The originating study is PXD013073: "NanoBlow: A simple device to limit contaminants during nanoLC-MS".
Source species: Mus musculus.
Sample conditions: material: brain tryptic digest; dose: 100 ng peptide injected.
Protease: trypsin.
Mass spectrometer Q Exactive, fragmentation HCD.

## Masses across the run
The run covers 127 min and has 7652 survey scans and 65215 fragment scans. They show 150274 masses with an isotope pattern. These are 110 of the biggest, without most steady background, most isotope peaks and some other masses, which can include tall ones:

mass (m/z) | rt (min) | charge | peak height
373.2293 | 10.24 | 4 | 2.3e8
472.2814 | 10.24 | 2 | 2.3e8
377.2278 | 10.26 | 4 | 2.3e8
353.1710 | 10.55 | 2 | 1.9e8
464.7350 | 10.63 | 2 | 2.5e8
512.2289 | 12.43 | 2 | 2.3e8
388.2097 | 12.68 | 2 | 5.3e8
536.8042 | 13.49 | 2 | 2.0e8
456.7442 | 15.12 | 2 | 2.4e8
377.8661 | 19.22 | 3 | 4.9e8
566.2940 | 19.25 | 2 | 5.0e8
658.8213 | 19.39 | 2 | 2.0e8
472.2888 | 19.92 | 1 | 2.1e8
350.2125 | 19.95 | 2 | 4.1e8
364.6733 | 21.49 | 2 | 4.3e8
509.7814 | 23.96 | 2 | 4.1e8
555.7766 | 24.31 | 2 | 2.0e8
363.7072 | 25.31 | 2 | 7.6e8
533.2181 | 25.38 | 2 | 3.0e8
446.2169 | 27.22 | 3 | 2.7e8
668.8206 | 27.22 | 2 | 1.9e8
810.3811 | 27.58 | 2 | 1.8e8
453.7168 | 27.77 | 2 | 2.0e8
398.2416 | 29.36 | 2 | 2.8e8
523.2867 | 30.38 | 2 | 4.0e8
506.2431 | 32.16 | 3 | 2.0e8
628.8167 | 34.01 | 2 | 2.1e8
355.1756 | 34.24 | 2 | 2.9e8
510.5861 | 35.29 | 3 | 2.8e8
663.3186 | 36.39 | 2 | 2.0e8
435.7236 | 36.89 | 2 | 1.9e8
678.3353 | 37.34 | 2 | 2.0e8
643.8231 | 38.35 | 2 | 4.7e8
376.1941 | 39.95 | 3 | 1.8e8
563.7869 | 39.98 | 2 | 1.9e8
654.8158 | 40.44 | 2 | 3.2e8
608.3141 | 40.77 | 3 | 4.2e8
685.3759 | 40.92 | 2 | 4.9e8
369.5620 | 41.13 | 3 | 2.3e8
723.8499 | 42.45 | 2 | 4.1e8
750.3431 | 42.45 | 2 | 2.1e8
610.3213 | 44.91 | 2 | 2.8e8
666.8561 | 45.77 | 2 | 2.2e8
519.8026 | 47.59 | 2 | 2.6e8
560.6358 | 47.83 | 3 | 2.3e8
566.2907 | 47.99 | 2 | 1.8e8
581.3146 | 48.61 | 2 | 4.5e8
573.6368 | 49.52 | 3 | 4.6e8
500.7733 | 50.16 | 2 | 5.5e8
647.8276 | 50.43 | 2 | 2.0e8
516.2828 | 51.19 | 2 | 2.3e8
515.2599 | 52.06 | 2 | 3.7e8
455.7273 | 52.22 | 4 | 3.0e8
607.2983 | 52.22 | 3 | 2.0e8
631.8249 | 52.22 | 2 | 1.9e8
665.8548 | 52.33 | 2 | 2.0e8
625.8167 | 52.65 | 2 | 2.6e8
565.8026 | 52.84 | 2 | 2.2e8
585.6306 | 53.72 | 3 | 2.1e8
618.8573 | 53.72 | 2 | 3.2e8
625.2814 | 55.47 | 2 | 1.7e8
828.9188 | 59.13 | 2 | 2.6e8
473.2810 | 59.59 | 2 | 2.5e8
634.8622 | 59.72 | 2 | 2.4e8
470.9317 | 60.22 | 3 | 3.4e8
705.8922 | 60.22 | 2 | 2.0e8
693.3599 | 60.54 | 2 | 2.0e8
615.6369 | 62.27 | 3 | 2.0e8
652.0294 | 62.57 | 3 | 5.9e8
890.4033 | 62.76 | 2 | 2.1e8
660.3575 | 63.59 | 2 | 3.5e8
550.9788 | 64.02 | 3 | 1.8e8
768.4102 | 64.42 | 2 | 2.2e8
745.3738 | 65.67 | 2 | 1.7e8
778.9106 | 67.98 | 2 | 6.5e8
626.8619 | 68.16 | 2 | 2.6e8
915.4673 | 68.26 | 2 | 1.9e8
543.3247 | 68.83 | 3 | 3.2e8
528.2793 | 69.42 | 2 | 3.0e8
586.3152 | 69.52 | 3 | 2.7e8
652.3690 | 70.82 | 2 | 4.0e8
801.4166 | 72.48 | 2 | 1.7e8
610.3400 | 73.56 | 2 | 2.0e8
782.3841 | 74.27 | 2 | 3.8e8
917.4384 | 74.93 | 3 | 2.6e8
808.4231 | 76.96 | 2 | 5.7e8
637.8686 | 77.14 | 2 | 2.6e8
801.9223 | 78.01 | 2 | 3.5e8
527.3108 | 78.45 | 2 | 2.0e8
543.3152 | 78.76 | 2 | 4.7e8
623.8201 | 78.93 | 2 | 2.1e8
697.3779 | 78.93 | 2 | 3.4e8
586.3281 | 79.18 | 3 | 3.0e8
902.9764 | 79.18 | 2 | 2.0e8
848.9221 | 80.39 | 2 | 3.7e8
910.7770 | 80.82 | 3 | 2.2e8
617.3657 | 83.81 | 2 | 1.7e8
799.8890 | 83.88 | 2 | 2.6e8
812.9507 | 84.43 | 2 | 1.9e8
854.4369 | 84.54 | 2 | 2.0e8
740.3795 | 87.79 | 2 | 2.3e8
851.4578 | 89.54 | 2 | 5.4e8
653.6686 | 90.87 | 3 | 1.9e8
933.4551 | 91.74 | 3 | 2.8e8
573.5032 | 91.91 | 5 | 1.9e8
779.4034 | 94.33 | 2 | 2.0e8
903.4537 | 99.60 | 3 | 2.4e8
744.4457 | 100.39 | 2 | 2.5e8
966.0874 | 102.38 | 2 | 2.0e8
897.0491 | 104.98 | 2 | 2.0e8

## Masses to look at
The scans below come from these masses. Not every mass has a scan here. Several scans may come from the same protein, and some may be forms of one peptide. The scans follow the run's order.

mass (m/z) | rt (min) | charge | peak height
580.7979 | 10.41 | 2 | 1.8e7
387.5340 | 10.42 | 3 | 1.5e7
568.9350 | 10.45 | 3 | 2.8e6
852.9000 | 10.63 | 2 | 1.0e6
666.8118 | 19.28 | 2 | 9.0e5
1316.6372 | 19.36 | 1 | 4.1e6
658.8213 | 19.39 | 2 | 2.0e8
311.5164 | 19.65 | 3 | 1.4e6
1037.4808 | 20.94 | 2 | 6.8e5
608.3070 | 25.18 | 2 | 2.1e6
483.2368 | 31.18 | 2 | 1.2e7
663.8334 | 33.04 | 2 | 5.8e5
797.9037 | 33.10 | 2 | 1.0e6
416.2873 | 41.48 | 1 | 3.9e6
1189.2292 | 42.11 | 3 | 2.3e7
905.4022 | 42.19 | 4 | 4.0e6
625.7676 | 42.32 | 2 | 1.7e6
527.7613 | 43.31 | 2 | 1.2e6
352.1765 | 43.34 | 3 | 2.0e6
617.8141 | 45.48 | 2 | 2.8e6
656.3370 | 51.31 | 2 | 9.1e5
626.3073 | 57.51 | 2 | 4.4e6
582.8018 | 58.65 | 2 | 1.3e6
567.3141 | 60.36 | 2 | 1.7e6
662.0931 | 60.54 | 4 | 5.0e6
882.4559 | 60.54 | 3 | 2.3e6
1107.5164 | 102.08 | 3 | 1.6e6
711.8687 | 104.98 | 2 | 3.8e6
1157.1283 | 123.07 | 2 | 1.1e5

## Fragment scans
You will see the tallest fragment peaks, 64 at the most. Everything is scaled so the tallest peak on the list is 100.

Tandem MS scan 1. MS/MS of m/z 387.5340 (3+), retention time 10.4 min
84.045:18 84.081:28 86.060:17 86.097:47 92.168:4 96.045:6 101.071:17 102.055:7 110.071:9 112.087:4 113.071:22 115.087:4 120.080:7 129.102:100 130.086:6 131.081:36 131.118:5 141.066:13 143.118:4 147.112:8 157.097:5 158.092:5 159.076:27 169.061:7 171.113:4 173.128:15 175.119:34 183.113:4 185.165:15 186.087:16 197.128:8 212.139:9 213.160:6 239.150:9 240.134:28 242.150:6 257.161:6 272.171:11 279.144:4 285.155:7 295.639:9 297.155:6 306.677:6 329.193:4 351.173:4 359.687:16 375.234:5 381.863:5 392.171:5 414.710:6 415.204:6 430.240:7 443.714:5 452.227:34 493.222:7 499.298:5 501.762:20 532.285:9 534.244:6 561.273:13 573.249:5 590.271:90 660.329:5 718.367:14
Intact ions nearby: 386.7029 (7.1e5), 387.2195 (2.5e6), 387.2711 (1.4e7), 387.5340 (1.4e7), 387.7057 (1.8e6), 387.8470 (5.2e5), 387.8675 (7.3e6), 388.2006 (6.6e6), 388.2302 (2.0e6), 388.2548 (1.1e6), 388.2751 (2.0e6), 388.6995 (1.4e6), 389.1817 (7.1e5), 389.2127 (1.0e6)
Putative peptide: GTVGQKPTC(+57.02)GR
Confidence in the match: confident, 99%
Protein: Protein phosphatase 1 regulatory subunit 1B (Ppp1r1b, Q60829)
Fragment assignments:
84.05 immonium Q-17
84.08 immonium K-17
101.07 immonium Q
112.09 immonium R-17
129.10 internal VG-28
131.08 a2
141.07 b2-18
157.10 internal VG
158.09 y1-17
159.08 b2
175.12 y1
186.09 internal GQ
240.13 b3-18
257.16 internal QK
285.16 internal VGQ
295.64 y5^2+
297.16 b4-18
351.17 y6-17^2+
359.69 y6^2+
392.17 y3
414.71 y7-18^2+
415.20 y7-17^2+
443.71 y8-17^2+
452.23 y8^2+
493.22 y4
501.76 y9^2+
573.25 y5-17
590.27 y5
718.37 y6

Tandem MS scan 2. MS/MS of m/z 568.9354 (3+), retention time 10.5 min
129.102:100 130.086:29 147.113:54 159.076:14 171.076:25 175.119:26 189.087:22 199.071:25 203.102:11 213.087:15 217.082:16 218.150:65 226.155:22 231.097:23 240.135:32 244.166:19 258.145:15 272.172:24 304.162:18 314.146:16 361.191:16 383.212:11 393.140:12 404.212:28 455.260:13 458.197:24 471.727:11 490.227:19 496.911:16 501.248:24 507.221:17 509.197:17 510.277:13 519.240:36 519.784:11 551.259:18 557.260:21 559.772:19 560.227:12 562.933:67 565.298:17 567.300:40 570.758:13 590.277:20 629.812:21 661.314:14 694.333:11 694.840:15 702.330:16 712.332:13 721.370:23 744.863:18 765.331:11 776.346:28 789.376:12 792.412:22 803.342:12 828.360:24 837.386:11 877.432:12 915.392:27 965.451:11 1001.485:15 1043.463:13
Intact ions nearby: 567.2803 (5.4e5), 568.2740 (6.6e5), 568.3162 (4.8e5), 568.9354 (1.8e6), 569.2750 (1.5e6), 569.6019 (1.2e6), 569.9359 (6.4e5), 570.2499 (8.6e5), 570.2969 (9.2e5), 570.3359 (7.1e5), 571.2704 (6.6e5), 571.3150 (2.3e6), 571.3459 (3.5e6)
Putative peptide: ESTEEKPKDAADGEAK
Confidence in the match: confident, 99%
Protein: Brain acid soluble protein 1 (Basp1, Q91XV3)
Fragment assignments:
129.10 y1-18
130.09 y1-17
147.11 y1
189.09 a2
199.07 b2-18
217.08 b2
218.15 y2
404.21 y4
496.91 y14^3+
501.25 y10^2+
519.24 y5
562.93 prec-18^3+
565.30 y11^2+
590.28 y6
629.81 y12^2+
661.31 y7
694.33 y13^2+
694.84 y13^2+ isotope
744.86 y14^2+
776.35 y8
1001.49 y10

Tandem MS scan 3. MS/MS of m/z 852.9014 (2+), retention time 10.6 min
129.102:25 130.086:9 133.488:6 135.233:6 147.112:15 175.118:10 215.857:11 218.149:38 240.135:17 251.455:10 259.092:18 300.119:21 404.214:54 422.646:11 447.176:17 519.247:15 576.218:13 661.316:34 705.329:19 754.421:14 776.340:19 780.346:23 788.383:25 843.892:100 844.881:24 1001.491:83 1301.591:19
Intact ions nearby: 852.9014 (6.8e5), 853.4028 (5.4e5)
Same neutral mass as scan 2, in a different charge state and at about the same time. Shared peaks include that scan's y1, y2, y4, y5, y7, y8 and y10.
Putative peptide: ESTEEKPKDAADGEAK
Confidence in the match: confident, 99%
Protein: Brain acid soluble protein 1 (Basp1, Q91XV3)
Fragment assignments:
129.10 y1-18
130.09 y1-17
147.11 y1
218.15 y2
259.09 internal EE
300.12 b3-18
404.21 y4
447.18 b4
519.25 y5
576.22 b5
661.32 y7
776.34 y8
788.38 y15^2+
843.89 prec-18^2+
1001.49 y10
1301.59 b12

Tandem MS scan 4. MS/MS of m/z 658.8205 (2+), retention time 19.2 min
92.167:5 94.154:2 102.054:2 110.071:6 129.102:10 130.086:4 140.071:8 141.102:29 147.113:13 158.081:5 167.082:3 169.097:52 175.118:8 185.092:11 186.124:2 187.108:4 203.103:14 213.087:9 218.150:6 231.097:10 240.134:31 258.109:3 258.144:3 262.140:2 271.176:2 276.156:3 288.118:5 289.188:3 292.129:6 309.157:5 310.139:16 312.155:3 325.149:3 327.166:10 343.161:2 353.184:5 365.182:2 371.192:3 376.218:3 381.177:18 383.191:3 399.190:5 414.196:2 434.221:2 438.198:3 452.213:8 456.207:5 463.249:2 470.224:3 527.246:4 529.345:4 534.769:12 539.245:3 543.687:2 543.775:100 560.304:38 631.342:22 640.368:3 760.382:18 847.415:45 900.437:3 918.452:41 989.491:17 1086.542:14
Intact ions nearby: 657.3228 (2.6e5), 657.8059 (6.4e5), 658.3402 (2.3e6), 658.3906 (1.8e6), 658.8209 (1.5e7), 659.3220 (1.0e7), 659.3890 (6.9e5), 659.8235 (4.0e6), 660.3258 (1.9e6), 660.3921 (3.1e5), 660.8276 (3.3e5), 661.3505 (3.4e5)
Putative peptide: ETPAASEAPSSAAK
Confidence in the match: confident, 99%
Protein: Brain acid soluble protein 1 (Basp1, Q91XV3)
Fragment assignments:
102.05 a1
129.10 y1-18
130.09 y1-17
141.10 internal PA-28
147.11 y1
167.08 internal PS-18
169.10 internal PA
185.09 internal PS
203.10 a2
213.09 b2-18
218.15 y2
231.10 b2
240.13 internal PAA
271.18 y3-18
288.12 internal ASE
289.19 y3
310.14 b3-18
327.17 internal PAAS
343.16 internal APSS
371.19 a4
376.22 y4
381.18 b4-18
399.19 b4
414.20 internal PSSAA
452.21 b5-18
456.21 internal PAASE
463.25 y5
470.22 b5
527.25 internal PAASEA
534.77 y12-18^2+
539.25 b6-18
543.78 y12^2+
560.30 y6
631.34 y7
760.38 y8
847.42 y9
900.44 y10-18
918.45 y10
989.49 y11
1086.54 y12

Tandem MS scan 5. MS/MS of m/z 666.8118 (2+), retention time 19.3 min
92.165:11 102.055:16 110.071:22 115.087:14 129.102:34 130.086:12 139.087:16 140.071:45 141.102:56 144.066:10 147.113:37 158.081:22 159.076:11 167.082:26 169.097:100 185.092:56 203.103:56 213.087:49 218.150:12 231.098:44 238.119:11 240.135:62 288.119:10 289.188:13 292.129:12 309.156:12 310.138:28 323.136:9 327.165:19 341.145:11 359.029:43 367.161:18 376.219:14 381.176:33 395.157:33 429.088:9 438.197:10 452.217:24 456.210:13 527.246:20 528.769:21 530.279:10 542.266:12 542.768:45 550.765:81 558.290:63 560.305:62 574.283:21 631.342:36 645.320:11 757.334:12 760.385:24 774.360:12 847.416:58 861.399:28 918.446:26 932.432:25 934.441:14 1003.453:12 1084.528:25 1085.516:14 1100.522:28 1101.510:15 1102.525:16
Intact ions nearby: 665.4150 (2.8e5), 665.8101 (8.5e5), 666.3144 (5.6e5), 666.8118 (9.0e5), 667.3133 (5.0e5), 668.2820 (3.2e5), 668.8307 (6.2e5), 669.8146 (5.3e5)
Putative peptide: unknown

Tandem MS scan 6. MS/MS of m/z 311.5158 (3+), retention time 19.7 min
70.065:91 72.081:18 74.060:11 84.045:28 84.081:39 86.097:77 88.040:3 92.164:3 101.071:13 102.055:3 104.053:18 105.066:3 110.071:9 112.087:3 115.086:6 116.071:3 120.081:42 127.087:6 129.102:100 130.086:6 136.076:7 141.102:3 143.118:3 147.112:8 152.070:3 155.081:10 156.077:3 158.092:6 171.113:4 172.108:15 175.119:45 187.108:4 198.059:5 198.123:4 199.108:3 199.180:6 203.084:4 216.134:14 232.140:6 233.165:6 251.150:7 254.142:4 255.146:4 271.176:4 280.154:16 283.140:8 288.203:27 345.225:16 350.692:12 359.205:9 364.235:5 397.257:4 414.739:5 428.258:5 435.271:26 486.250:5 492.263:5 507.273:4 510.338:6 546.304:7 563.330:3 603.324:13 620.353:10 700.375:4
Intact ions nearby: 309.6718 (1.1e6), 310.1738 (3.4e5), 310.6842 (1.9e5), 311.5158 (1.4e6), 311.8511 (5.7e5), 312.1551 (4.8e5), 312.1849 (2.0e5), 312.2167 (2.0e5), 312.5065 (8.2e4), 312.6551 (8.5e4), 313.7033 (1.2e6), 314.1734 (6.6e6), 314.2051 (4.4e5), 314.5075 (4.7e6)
Putative peptide: SKPGQFIR
Confidence in the match: confident, 98%
Protein: Na(+)/H(+) exchange regulatory cofactor NHE-RF1 (Nherf1, P70441)
Fragment assignments:
70.07 immonium P
84.05 immonium Q-17
84.08 immonium K-17
86.10 immonium L/I
101.07 immonium Q
112.09 immonium R-17
120.08 immonium F
127.09 internal PG-28
155.08 internal PG
158.09 y1-17
175.12 y1
198.12 b2-18
199.11 b2-17
216.13 b2
271.18 y2-17
283.14 internal PGQ
288.20 y2
350.69 y6-17^2+
359.21 y6^2+
414.74 y7-17^2+
435.27 y3
546.30 y4-17
563.33 y4
603.32 y5-17
620.35 y5
700.38 y6-17

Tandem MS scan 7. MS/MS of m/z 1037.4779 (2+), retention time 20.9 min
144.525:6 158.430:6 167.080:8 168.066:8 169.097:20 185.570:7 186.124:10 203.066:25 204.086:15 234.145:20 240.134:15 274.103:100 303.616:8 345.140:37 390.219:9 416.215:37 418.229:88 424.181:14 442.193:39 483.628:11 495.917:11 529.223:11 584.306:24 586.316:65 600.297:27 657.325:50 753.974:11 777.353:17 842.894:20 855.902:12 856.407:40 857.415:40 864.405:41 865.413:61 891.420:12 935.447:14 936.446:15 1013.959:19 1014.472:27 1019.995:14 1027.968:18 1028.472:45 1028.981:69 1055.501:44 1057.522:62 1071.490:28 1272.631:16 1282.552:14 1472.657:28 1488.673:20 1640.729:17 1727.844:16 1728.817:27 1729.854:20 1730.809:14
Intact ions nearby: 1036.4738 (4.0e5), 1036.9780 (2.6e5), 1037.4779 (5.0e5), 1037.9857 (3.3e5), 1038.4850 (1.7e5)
Putative peptide: SDAAP(+15.99)AASDSKPSSAEPAPSSK
Confidence in the match: doubtful, 35%
Protein: Brain acid soluble protein 1 (Basp1, Q91XV3), if the peptide is right
Fragment assignments:
169.10 internal PA
203.07 b2
234.15 y2
274.10 b3
345.14 b4
418.23 y4
529.22 b6
584.31 y12-18^2+
586.32 y6
856.41 y9-17
857.42 y9-17 isotope
865.41 y18^2+
936.45 y20^2+
1028.47 prec-18^2+
1028.98 prec-17^2+
1057.52 y11
1272.63 y13
1488.67 b16
1729.85 y18

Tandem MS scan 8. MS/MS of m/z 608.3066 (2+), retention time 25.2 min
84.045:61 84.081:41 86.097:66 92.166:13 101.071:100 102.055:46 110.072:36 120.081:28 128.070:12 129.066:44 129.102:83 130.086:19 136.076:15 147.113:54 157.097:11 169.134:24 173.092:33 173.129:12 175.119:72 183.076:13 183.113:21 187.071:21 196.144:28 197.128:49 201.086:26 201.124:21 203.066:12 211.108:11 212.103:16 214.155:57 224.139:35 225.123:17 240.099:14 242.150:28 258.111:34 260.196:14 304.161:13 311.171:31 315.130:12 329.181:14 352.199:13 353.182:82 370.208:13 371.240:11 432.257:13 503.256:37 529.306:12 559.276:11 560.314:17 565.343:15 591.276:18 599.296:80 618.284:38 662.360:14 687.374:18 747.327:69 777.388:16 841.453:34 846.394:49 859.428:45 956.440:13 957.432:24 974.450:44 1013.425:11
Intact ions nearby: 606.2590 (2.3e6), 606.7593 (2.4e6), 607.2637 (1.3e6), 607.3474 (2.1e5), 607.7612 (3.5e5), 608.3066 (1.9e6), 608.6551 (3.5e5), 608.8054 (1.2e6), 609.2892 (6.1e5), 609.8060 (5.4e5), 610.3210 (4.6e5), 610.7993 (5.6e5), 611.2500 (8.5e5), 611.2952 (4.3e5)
Putative peptide: QLQVEDAQER
Confidence in the match: confident, 99%
Protein: SH3 and multiple ankyrin repeat domains protein 3 (Shank3, Q4ACU6)
Fragment assignments:
84.05 immonium E-18
86.10 immonium L/I
101.07 a1
102.06 immonium E
175.12 y1
187.07 internal DA
214.16 a2
224.14 b2-18
225.12 b2-17
242.15 b2
304.16 y2
315.13 internal DAQ
352.20 b3-18
353.18 b3-17
370.21 b3
503.26 y4
599.30 prec-18^2+
618.28 y5
747.33 y6
846.39 y7
956.44 y8-18
957.43 y8-17
974.45 y8

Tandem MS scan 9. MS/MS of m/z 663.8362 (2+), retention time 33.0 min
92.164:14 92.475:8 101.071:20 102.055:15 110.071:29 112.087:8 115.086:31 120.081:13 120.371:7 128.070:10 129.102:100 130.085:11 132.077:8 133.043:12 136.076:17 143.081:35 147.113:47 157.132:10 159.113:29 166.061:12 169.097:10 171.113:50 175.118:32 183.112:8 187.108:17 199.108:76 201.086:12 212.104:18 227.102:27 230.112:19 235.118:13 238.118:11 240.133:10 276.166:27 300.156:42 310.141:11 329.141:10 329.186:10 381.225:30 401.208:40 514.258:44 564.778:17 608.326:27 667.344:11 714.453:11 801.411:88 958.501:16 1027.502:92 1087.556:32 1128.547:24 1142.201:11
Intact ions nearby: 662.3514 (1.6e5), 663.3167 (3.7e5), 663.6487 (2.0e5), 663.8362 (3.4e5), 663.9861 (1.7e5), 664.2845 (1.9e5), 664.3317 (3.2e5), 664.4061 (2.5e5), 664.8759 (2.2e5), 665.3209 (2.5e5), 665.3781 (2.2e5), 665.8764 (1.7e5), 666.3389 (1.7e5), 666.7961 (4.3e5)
Putative peptide: TPTPEPAEVETR
Confidence in the match: fairly confident, 90%
Protein: Nuclear receptor-binding protein (Nrbp1, Q99J45)
Fragment assignments:
102.06 immonium E
112.09 immonium R-17
169.10 internal PA
171.11 a2
175.12 y1
199.11 b2
201.09 internal AE
227.10 internal PE
276.17 y2
300.16 b3
401.21 y7^2+
514.26 y9^2+
564.78 y10^2+
801.41 y7
1027.50 y9
1128.55 y10

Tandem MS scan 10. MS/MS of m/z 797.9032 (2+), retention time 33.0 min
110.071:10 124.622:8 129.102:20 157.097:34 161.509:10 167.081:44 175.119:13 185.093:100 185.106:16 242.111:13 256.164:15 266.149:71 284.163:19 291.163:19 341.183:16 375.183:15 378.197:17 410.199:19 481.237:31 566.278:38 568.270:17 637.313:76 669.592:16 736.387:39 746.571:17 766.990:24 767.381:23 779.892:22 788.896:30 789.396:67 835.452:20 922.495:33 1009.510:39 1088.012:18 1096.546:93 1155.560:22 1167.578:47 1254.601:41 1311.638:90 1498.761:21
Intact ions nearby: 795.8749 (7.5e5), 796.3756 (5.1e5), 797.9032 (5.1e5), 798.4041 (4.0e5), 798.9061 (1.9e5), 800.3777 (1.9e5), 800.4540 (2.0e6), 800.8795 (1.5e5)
Putative peptide: PSVGSASSSVVASTSGSK
Confidence in the match: confident, 99%
Protein: CAP-Gly domain-containing linker protein 2 (Clip2, Q9Z0H8)
Fragment assignments:
129.10 y1-18
157.10 a2
167.08 b2-18
185.09 b2
256.16 a3
266.15 b3-18
284.16 b3
291.16 y3
341.18 b4
378.20 y4
410.20 b5-18
481.24 b6-18
566.28 y6
568.27 b7-18
637.31 y7
736.39 y8
788.90 prec-18^2+
789.40 prec-17^2+
835.45 y9
922.50 y10
1009.51 y11
1096.55 y12
1167.58 y13
1254.60 y14
1311.64 y15

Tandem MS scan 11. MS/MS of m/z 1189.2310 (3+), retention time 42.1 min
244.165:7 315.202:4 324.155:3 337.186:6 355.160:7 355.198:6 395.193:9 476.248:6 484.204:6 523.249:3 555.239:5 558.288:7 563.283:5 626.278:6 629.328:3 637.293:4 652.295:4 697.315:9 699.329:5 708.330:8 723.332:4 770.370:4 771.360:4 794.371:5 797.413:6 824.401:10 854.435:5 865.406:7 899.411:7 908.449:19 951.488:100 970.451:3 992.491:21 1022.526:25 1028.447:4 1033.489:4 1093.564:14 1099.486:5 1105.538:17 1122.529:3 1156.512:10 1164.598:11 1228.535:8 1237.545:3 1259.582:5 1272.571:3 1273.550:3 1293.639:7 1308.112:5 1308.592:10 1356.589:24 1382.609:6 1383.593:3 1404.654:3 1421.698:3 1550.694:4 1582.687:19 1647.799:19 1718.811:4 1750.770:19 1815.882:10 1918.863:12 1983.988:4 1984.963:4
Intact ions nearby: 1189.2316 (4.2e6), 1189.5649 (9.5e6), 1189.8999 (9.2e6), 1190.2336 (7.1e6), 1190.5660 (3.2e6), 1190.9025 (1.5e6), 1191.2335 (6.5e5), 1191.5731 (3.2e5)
Putative peptide: AEPEKSEGAAEEQPEPAPAPEQEAAAPGPAAGGEAPK
Confidence in the match: confident, 99%
Protein: Brain acid soluble protein 1 (Basp1, Q91XV3)
Fragment assignments:
244.17 y2
315.20 y3
324.16 internal PEP
337.19 internal PAPA
355.16 internal EQP
355.20 internal PEK
395.19 internal PEPA
476.25 y11^2+
484.20 internal EEQP
523.25 internal PAPEQ
555.24 internal PEQEA
558.29 y6
563.28 internal PEPAPA
626.28 internal PEQEAA
629.33 y7
652.30 internal PAPEQE
797.41 y9
824.40 y18^2+
854.44 y10
899.41 b9
908.45 y20^2+
951.49 y11
970.45 b10
992.49 y22^2+
1022.53 y12
1093.56 y13
1099.49 b11
1105.54 y24^2+
1122.53 y35^3+
1164.60 y14
1228.54 b12
1272.57 b25^2+
1293.64 y15
1356.59 b13
1421.70 y16
1582.69 b15
1647.80 y18
1750.77 b17
1815.88 y20
1918.86 b19
1983.99 y22

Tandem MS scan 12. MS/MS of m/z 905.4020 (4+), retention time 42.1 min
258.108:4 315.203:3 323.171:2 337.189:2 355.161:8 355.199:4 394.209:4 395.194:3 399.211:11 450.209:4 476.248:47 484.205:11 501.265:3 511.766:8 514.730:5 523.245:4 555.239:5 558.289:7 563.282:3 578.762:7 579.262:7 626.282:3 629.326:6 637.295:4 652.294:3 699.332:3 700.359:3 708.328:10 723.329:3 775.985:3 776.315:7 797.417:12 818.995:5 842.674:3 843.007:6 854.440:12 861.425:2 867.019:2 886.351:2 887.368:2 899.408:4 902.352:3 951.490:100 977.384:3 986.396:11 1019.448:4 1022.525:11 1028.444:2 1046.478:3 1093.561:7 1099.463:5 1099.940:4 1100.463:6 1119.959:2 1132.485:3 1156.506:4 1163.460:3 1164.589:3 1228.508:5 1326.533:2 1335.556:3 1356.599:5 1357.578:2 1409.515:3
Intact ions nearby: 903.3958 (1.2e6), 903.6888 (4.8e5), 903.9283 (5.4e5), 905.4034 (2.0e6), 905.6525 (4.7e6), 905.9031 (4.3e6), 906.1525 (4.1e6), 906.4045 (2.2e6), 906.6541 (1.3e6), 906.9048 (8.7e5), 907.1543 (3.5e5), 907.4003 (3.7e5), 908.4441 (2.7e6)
Putative peptide: AEPEKSEGAAEEQPEPAPAPEQEAAAPGPAAGGEAPK with an iron(III) ion in place of three protons (+52.911 Da); the site is not settled
Confidence in the match: tentative, 40%
Protein: Brain acid soluble protein 1 (Basp1, Q91XV3), if the peptide is right
Fragment assignments:
258.11 internal EQ
315.20 y3
323.17 internal APGP
337.19 internal PAPA
355.16 internal EQP
355.20 internal PEK
394.21 internal PGPAA
395.19 internal PAPE
399.21 y9^2+
450.21 b9^2+
476.25 y11^2+
484.21 internal EEQP
501.27 y5
511.77 y12^2+
555.24 internal PEQEA
558.29 y6
563.28 internal PAPAPE
626.28 internal PEQEAA
629.33 y7
652.29 internal PAPEQE
700.36 y8
797.42 y9
854.44 y10
899.41 b9
902.35 b17^2+
951.49 y11
977.38 b19-18^2+
986.40 b19^2+
1022.53 y12
1093.56 y13
1163.46 b22^2+
1164.59 y14
1356.60 b13

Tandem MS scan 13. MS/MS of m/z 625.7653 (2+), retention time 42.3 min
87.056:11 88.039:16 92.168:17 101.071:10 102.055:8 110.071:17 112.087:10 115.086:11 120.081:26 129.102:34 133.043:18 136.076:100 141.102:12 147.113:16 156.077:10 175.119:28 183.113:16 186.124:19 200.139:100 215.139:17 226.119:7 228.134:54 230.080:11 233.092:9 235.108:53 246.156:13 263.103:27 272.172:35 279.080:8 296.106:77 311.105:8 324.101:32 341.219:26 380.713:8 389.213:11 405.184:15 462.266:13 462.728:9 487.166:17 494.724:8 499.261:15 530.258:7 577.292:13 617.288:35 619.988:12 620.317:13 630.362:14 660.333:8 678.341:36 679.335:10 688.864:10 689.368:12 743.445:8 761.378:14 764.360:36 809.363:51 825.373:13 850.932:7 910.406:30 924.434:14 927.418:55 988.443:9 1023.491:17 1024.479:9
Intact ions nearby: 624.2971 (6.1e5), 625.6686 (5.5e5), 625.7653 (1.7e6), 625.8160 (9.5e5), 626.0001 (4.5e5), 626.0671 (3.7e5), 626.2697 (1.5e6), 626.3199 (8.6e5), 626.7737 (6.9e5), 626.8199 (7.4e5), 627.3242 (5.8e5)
Putative peptide: C(+57.02)YYFSEEPR
Confidence in the match: confident, 99%
Protein: C-type lectin domain family 2 member L (Clec2l, P0C7M9)
Fragment assignments:
102.06 immonium E
112.09 immonium R-17
120.08 immonium F
133.04 a1
136.08 immonium Y
175.12 y1
272.17 y2
296.11 a2
324.10 b2
487.17 b3
530.26 y4
617.29 y5
764.36 y6
910.41 y7-17
927.42 y7

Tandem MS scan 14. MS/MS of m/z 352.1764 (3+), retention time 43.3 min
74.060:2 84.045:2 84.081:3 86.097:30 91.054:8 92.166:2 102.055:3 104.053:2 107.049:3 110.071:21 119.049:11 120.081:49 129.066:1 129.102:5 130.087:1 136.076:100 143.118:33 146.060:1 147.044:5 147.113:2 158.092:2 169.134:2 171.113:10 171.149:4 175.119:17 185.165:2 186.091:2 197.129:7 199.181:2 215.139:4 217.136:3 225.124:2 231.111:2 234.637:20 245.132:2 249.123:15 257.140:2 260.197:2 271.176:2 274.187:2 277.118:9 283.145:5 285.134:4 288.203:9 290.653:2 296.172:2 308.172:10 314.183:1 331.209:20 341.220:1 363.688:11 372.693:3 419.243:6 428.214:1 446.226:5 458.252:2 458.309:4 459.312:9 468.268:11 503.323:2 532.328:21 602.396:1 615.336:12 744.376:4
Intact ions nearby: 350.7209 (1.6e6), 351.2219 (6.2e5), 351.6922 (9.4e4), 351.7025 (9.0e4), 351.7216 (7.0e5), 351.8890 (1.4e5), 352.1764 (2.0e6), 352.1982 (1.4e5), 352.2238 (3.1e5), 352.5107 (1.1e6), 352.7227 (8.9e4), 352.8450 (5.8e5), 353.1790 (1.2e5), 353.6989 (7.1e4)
Putative peptide: YFEFHGVR
Confidence in the match: confident, 99%
Protein: Sulfotransferase 4A1 (Sult4a1, P63046)
Fragment assignments:
84.05 immonium E-18
102.06 immonium E
110.07 immonium H
120.08 immonium F
136.08 immonium Y
158.09 y1-17
175.12 y1
234.64 y4^2+
249.12 internal FE-28
257.14 internal FH-28
274.19 y2
277.12 internal FE
283.15 a2
285.13 internal FH
308.17 y5^2+
314.18 y3-17
331.21 y3
363.69 y6-18^2+
372.69 y6^2+
446.23 y7^2+
468.27 y4
615.34 y5
744.38 y6

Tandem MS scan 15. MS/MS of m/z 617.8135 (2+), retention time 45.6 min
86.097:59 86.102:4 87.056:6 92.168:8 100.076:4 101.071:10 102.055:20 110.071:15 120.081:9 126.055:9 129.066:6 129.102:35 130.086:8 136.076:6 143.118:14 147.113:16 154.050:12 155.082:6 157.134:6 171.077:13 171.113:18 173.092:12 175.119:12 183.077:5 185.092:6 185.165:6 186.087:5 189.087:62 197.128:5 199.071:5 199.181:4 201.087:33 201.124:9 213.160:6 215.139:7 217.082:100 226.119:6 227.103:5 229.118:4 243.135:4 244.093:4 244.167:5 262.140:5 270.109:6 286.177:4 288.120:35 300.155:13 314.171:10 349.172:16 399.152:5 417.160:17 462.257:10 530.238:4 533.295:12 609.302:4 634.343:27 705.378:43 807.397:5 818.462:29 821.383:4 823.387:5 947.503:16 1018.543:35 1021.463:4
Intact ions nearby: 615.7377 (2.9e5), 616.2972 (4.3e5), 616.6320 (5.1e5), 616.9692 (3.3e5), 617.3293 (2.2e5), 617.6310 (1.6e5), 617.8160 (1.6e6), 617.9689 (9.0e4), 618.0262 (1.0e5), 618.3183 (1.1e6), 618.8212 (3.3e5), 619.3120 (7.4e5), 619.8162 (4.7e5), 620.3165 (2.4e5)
Putative peptide: SEAELATALSDK
Confidence in the match: confident, 99%
Protein: Lamin-B2 (Lmnb2, P21619)
Fragment assignments:
86.10 immonium L/I
102.06 immonium E
129.10 y1-18
130.09 y1-17
147.11 y1
155.08 internal AT-18
173.09 internal AT
183.08 internal EA-18
189.09 a2
199.07 b2-18
201.09 internal EA
201.12 internal LS
215.14 internal EL-28
217.08 b2
243.14 internal EL
262.14 y2
270.11 b3-18
286.18 internal LAT
288.12 b3
314.17 internal AEL
349.17 y3
399.15 b4-18
417.16 b4
462.26 y4
533.30 y5
609.30 prec-17^2+
634.34 y6
705.38 y7
818.46 y8
947.50 y9
1018.54 y10

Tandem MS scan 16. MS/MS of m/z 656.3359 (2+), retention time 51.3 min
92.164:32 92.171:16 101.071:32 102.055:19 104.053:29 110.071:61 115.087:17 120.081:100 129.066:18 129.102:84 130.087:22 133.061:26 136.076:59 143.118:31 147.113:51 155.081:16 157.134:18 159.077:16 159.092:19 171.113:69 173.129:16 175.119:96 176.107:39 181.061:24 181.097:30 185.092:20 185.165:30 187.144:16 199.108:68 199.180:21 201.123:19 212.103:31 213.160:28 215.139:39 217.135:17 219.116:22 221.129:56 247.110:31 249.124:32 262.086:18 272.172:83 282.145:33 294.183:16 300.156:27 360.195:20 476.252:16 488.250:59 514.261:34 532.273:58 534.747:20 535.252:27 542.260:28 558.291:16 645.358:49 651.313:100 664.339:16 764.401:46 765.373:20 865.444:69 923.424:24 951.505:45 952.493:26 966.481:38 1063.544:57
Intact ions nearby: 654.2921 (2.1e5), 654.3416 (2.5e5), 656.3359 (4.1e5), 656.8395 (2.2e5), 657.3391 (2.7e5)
Putative peptide: FTPTTIYPTDR
Confidence in the match: confident, 99%
Protein: Apical junction component 1 homolog (Ajm1, A2AJA9)
Fragment assignments:
120.08 immonium F
136.08 immonium Y
175.12 y1
221.13 a2
249.12 b2
282.15 internal TPT-18
300.16 internal TPT
488.25 y4
532.27 y9^2+
651.31 y5
764.40 y6
865.44 y7
966.48 y8
1063.54 y9

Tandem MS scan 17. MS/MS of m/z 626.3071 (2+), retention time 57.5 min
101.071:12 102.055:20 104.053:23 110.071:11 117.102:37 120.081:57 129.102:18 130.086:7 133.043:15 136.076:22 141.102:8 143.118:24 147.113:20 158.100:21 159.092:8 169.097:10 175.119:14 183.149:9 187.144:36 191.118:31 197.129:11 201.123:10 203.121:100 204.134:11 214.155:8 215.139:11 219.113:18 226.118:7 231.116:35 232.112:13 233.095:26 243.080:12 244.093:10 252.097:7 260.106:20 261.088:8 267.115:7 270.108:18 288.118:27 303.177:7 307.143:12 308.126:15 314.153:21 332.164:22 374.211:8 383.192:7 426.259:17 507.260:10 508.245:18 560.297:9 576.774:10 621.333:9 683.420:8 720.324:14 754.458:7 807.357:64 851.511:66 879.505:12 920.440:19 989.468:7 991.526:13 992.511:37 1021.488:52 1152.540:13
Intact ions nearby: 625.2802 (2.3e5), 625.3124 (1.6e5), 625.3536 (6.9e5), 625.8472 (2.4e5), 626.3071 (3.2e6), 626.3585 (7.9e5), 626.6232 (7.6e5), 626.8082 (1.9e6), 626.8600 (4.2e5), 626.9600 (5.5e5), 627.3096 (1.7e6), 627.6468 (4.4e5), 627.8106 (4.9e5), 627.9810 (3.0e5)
Putative peptide: MVTISC(+57.02)WAGAR
Confidence in the match: confident, 99%
Protein: Intercellular adhesion molecule 5 (Icam5, Q60625)
Fragment assignments:
104.05 immonium M
133.04 immonium C(cam)
159.09 immonium W
175.12 y1
203.12 a2
231.12 b2
303.18 y3
314.15 b3-18
332.16 b3
374.21 y4
560.30 y5
720.32 y6
807.36 y7
920.44 y8
1021.49 y9

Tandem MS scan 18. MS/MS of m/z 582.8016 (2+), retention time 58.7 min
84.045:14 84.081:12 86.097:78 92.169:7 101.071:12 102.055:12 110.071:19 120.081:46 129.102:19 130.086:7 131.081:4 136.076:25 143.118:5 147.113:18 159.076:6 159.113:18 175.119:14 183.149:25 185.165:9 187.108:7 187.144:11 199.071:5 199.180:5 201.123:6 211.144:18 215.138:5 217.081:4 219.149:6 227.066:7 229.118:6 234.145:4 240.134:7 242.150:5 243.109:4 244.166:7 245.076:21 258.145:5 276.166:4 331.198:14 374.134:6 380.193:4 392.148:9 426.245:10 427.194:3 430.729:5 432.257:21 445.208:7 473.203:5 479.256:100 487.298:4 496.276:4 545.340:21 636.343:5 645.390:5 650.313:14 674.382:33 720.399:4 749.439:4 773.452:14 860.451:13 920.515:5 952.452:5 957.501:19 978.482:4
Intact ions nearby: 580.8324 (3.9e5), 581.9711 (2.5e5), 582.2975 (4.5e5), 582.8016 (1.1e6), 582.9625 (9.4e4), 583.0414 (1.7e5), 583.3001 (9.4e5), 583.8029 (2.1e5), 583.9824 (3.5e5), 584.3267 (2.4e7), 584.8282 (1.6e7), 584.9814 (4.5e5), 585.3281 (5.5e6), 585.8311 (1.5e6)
Putative peptide: EDFVELGVTR
Confidence in the match: confident, 99%
Protein: SH3 and multiple ankyrin repeat domains protein 3 (Shank3, Q4ACU6)
Fragment assignments:
84.05 immonium E-18
86.10 immonium L/I
102.06 a1
120.08 immonium F
175.12 y1
217.08 a2
227.07 b2-18
240.13 internal GVT-18
245.08 b2
258.15 internal GVT
276.17 y2
374.13 b3-18
392.15 b3
432.26 y4
473.20 b4-18
545.34 y5
674.38 y6
773.45 y7
920.52 y8

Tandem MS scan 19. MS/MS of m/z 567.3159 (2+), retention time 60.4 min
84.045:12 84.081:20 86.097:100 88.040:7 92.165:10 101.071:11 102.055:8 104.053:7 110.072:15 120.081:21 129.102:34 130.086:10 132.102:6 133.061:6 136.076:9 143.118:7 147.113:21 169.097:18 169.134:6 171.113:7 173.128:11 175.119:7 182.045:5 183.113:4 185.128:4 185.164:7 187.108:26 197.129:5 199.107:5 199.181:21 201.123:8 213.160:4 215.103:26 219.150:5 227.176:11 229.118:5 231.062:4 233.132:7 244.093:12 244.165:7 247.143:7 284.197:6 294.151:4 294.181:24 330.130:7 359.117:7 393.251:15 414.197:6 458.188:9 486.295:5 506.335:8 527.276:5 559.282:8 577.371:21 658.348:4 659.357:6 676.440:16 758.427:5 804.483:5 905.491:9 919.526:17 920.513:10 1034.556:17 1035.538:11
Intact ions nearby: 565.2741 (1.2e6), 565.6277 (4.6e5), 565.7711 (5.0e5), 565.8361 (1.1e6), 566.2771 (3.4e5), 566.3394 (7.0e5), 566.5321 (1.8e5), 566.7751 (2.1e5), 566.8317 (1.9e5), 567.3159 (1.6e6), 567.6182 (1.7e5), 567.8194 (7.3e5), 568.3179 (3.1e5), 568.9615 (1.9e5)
Putative peptide: VDDQVAIVFK
Confidence in the match: confident, 99%
Protein: Serine/threonine-protein phosphatase 2A activator (Ptpa, P58389)
Fragment assignments:
84.05 immonium Q-17
84.08 immonium K-17
86.10 immonium L/I
88.04 immonium D
101.07 immonium Q
120.08 immonium F
129.10 y1-18
130.09 y1-17
143.12 internal VA-28
147.11 y1
171.11 internal VA
185.13 internal AI
185.16 internal IV-28
187.11 a2
213.16 internal IV
215.10 b2
219.15 internal VF-28
231.06 internal DD
244.09 internal DQ
247.14 internal VF
284.20 internal VAI
294.18 y2
330.13 b3
359.12 internal DDQ
393.25 y3
414.20 internal DQVA
458.19 b4
506.34 y4
577.37 y5
676.44 y6
919.53 y8
1034.56 y9

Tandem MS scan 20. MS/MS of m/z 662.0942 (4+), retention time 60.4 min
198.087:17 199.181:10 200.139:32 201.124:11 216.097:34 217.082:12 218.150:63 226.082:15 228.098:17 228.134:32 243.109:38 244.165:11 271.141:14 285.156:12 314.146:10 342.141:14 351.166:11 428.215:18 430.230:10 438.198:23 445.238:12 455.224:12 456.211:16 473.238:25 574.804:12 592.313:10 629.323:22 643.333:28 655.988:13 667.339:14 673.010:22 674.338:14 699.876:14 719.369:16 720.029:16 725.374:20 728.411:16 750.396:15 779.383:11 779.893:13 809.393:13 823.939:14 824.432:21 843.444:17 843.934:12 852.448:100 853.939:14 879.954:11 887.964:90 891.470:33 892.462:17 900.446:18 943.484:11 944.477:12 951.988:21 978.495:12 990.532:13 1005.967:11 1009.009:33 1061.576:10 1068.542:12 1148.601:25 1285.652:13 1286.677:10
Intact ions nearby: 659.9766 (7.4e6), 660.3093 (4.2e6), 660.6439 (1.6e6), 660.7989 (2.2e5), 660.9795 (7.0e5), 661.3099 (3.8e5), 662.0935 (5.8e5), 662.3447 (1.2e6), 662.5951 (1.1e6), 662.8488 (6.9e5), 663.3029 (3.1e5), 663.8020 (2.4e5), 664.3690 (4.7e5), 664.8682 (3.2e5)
Putative peptide: GSTNLGVNQAGFTLHSAVYAARPDAK
Confidence in the match: confident, 99%
Protein: Alpha-adducin (Add1, Q9QYC0)
Fragment assignments:
198.09 internal TN-18
200.14 y2-18
201.12 y2-17
216.10 internal TN
218.15 y2
228.10 b3-18
228.13 internal NL
243.11 internal NQ
271.14 internal GVN
285.16 y5-17^2+
314.15 internal NQA
342.14 b4-18
430.23 y4
445.24 a5
455.22 b5-18
456.21 b5-17
473.24 b5
574.80 y11^2+
592.31 y17^3+
629.32 b7
643.33 y12^2+
673.01 y19^3+
699.88 y13^2+
728.41 y7
750.40 y14^2+
823.94 y15^2+
843.44 y16-18^2+
843.93 y16-17^2+
852.45 y16^2+
887.96 y17^2+
891.47 y8
943.48 y18-17^2+
951.99 y18^2+
990.53 y9
1009.01 y19^2+
1061.58 y10
1148.60 y11
1285.65 y12

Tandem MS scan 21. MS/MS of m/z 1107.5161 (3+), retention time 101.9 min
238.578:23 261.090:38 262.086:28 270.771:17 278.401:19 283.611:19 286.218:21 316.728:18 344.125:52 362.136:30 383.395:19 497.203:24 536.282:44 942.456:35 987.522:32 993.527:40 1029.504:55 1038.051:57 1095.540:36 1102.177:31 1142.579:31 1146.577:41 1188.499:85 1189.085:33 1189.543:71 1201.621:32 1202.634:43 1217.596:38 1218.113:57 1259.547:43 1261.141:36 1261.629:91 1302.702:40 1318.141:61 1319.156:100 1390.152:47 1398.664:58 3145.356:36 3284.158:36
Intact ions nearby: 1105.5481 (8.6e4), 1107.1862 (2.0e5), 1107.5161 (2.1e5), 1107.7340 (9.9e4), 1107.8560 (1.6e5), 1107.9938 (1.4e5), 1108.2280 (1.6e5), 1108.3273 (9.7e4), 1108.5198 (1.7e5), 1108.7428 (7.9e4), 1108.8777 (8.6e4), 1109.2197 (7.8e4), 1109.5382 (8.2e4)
Putative peptide: METYC(+57.02)NSGSTDTSSVIN(+0.98)AVTHALTAATPYTR
Confidence in the match: leaning, 80%
Protein: D-beta-hydroxybutyrate dehydrogenase, mitochondrial (Bdh1, Q80XN0), if the peptide is right
Fragment assignments:
261.09 b2
344.13 b3-18
362.14 b3
536.28 y4
987.52 y19^2+
993.53 y9
1038.05 y20^2+
1095.54 y21^2+
1201.62 y11
1202.63 y11 isotope
1218.11 y24^2+
1261.63 y25^2+
1302.70 y12
1390.15 y27-17^2+
1398.66 y27^2+

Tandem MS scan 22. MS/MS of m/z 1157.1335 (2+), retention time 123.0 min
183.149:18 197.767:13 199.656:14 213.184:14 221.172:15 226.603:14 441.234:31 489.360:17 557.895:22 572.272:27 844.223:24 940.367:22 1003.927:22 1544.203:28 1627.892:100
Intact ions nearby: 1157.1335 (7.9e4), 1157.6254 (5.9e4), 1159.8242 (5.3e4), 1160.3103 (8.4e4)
Putative peptide: SEKLSPDAFIQVALQLAYYR via the M+1 peak
Confidence in the match: tentative, 45%
Protein: Carnitine O-acetyltransferase (Crat, P47934), if the peptide is right
Fragment assignments:
441.23 b4-17
572.27 y4
1627.89 b15

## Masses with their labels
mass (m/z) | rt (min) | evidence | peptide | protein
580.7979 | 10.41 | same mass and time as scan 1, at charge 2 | GTVGQKPTC(+57.02)GR | Ppp1r1b
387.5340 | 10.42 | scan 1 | GTVGQKPTC(+57.02)GR | Ppp1r1b
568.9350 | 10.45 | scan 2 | ESTEEKPKDAADGEAK | Basp1
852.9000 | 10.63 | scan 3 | ESTEEKPKDAADGEAK | Basp1
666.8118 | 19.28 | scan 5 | unknown | -
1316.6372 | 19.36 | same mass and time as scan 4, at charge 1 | ETPAASEAPSSAAK | Basp1
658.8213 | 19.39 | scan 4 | ETPAASEAPSSAAK | Basp1
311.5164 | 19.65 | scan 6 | SKPGQFIR | Nherf1
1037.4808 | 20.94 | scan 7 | SDAAP(+15.99)AASDSKPSSAEPAPSSK (only a guess) | Basp1, if the peptide is right
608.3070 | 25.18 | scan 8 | QLQVEDAQER | Shank3
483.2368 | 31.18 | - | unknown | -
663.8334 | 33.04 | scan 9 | TPTPEPAEVETR | Nrbp1
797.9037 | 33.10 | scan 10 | PSVGSASSSVVASTSGSK | Clip2
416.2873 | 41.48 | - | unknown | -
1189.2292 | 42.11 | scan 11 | AEPEKSEGAAEEQPEPAPAPEQEAAAPGPAAGGEAPK | Basp1
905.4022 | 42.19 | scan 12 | AEPEKSEGAAEEQPEPAPAPEQEAAAPGPAAGGEAPK + an iron(III) ion in place of three protons (+52.911 Da) (site open) (only a guess) | Basp1, if the peptide is right
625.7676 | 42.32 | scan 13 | C(+57.02)YYFSEEPR | Clec2l
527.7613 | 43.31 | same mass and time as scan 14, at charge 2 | YFEFHGVR | Sult4a1
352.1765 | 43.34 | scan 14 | YFEFHGVR | Sult4a1
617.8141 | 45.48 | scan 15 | SEAELATALSDK | Lmnb2
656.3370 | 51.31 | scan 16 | FTPTTIYPTDR | Ajm1
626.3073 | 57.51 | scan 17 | MVTISC(+57.02)WAGAR | Icam5
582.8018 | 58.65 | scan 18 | EDFVELGVTR | Shank3
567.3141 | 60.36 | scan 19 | VDDQVAIVFK | Ptpa
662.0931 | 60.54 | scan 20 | GSTNLGVNQAGFTLHSAVYAARPDAK | Add1
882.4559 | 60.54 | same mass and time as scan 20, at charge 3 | GSTNLGVNQAGFTLHSAVYAARPDAK | Add1
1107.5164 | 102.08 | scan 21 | METYC(+57.02)NSGSTDTSSVIN(+0.98)AVTHALTAATPYTR (uncertain) | Bdh1, if the peptide is right
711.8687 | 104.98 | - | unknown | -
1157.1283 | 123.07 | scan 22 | SEKLSPDAFIQVALQLAYYR via the M+1 peak (only a guess) | Crat, if the peptide is right

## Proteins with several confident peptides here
- Scans 2, 3, 4 and 11: 3 peptides of Brain acid soluble protein 1 (Basp1, Q91XV3). These scans cover residues 53-68, 87-123 and 182-195 of its 226 residues. Scans 7 and 12 may belong here too.
- Scans 8 and 18: 2 peptides of SH3 and multiple ankyrin repeat domains protein 3 (Shank3, Q4ACU6). These scans cover residues 956-965 and 1704-1713 of its 1730 residues.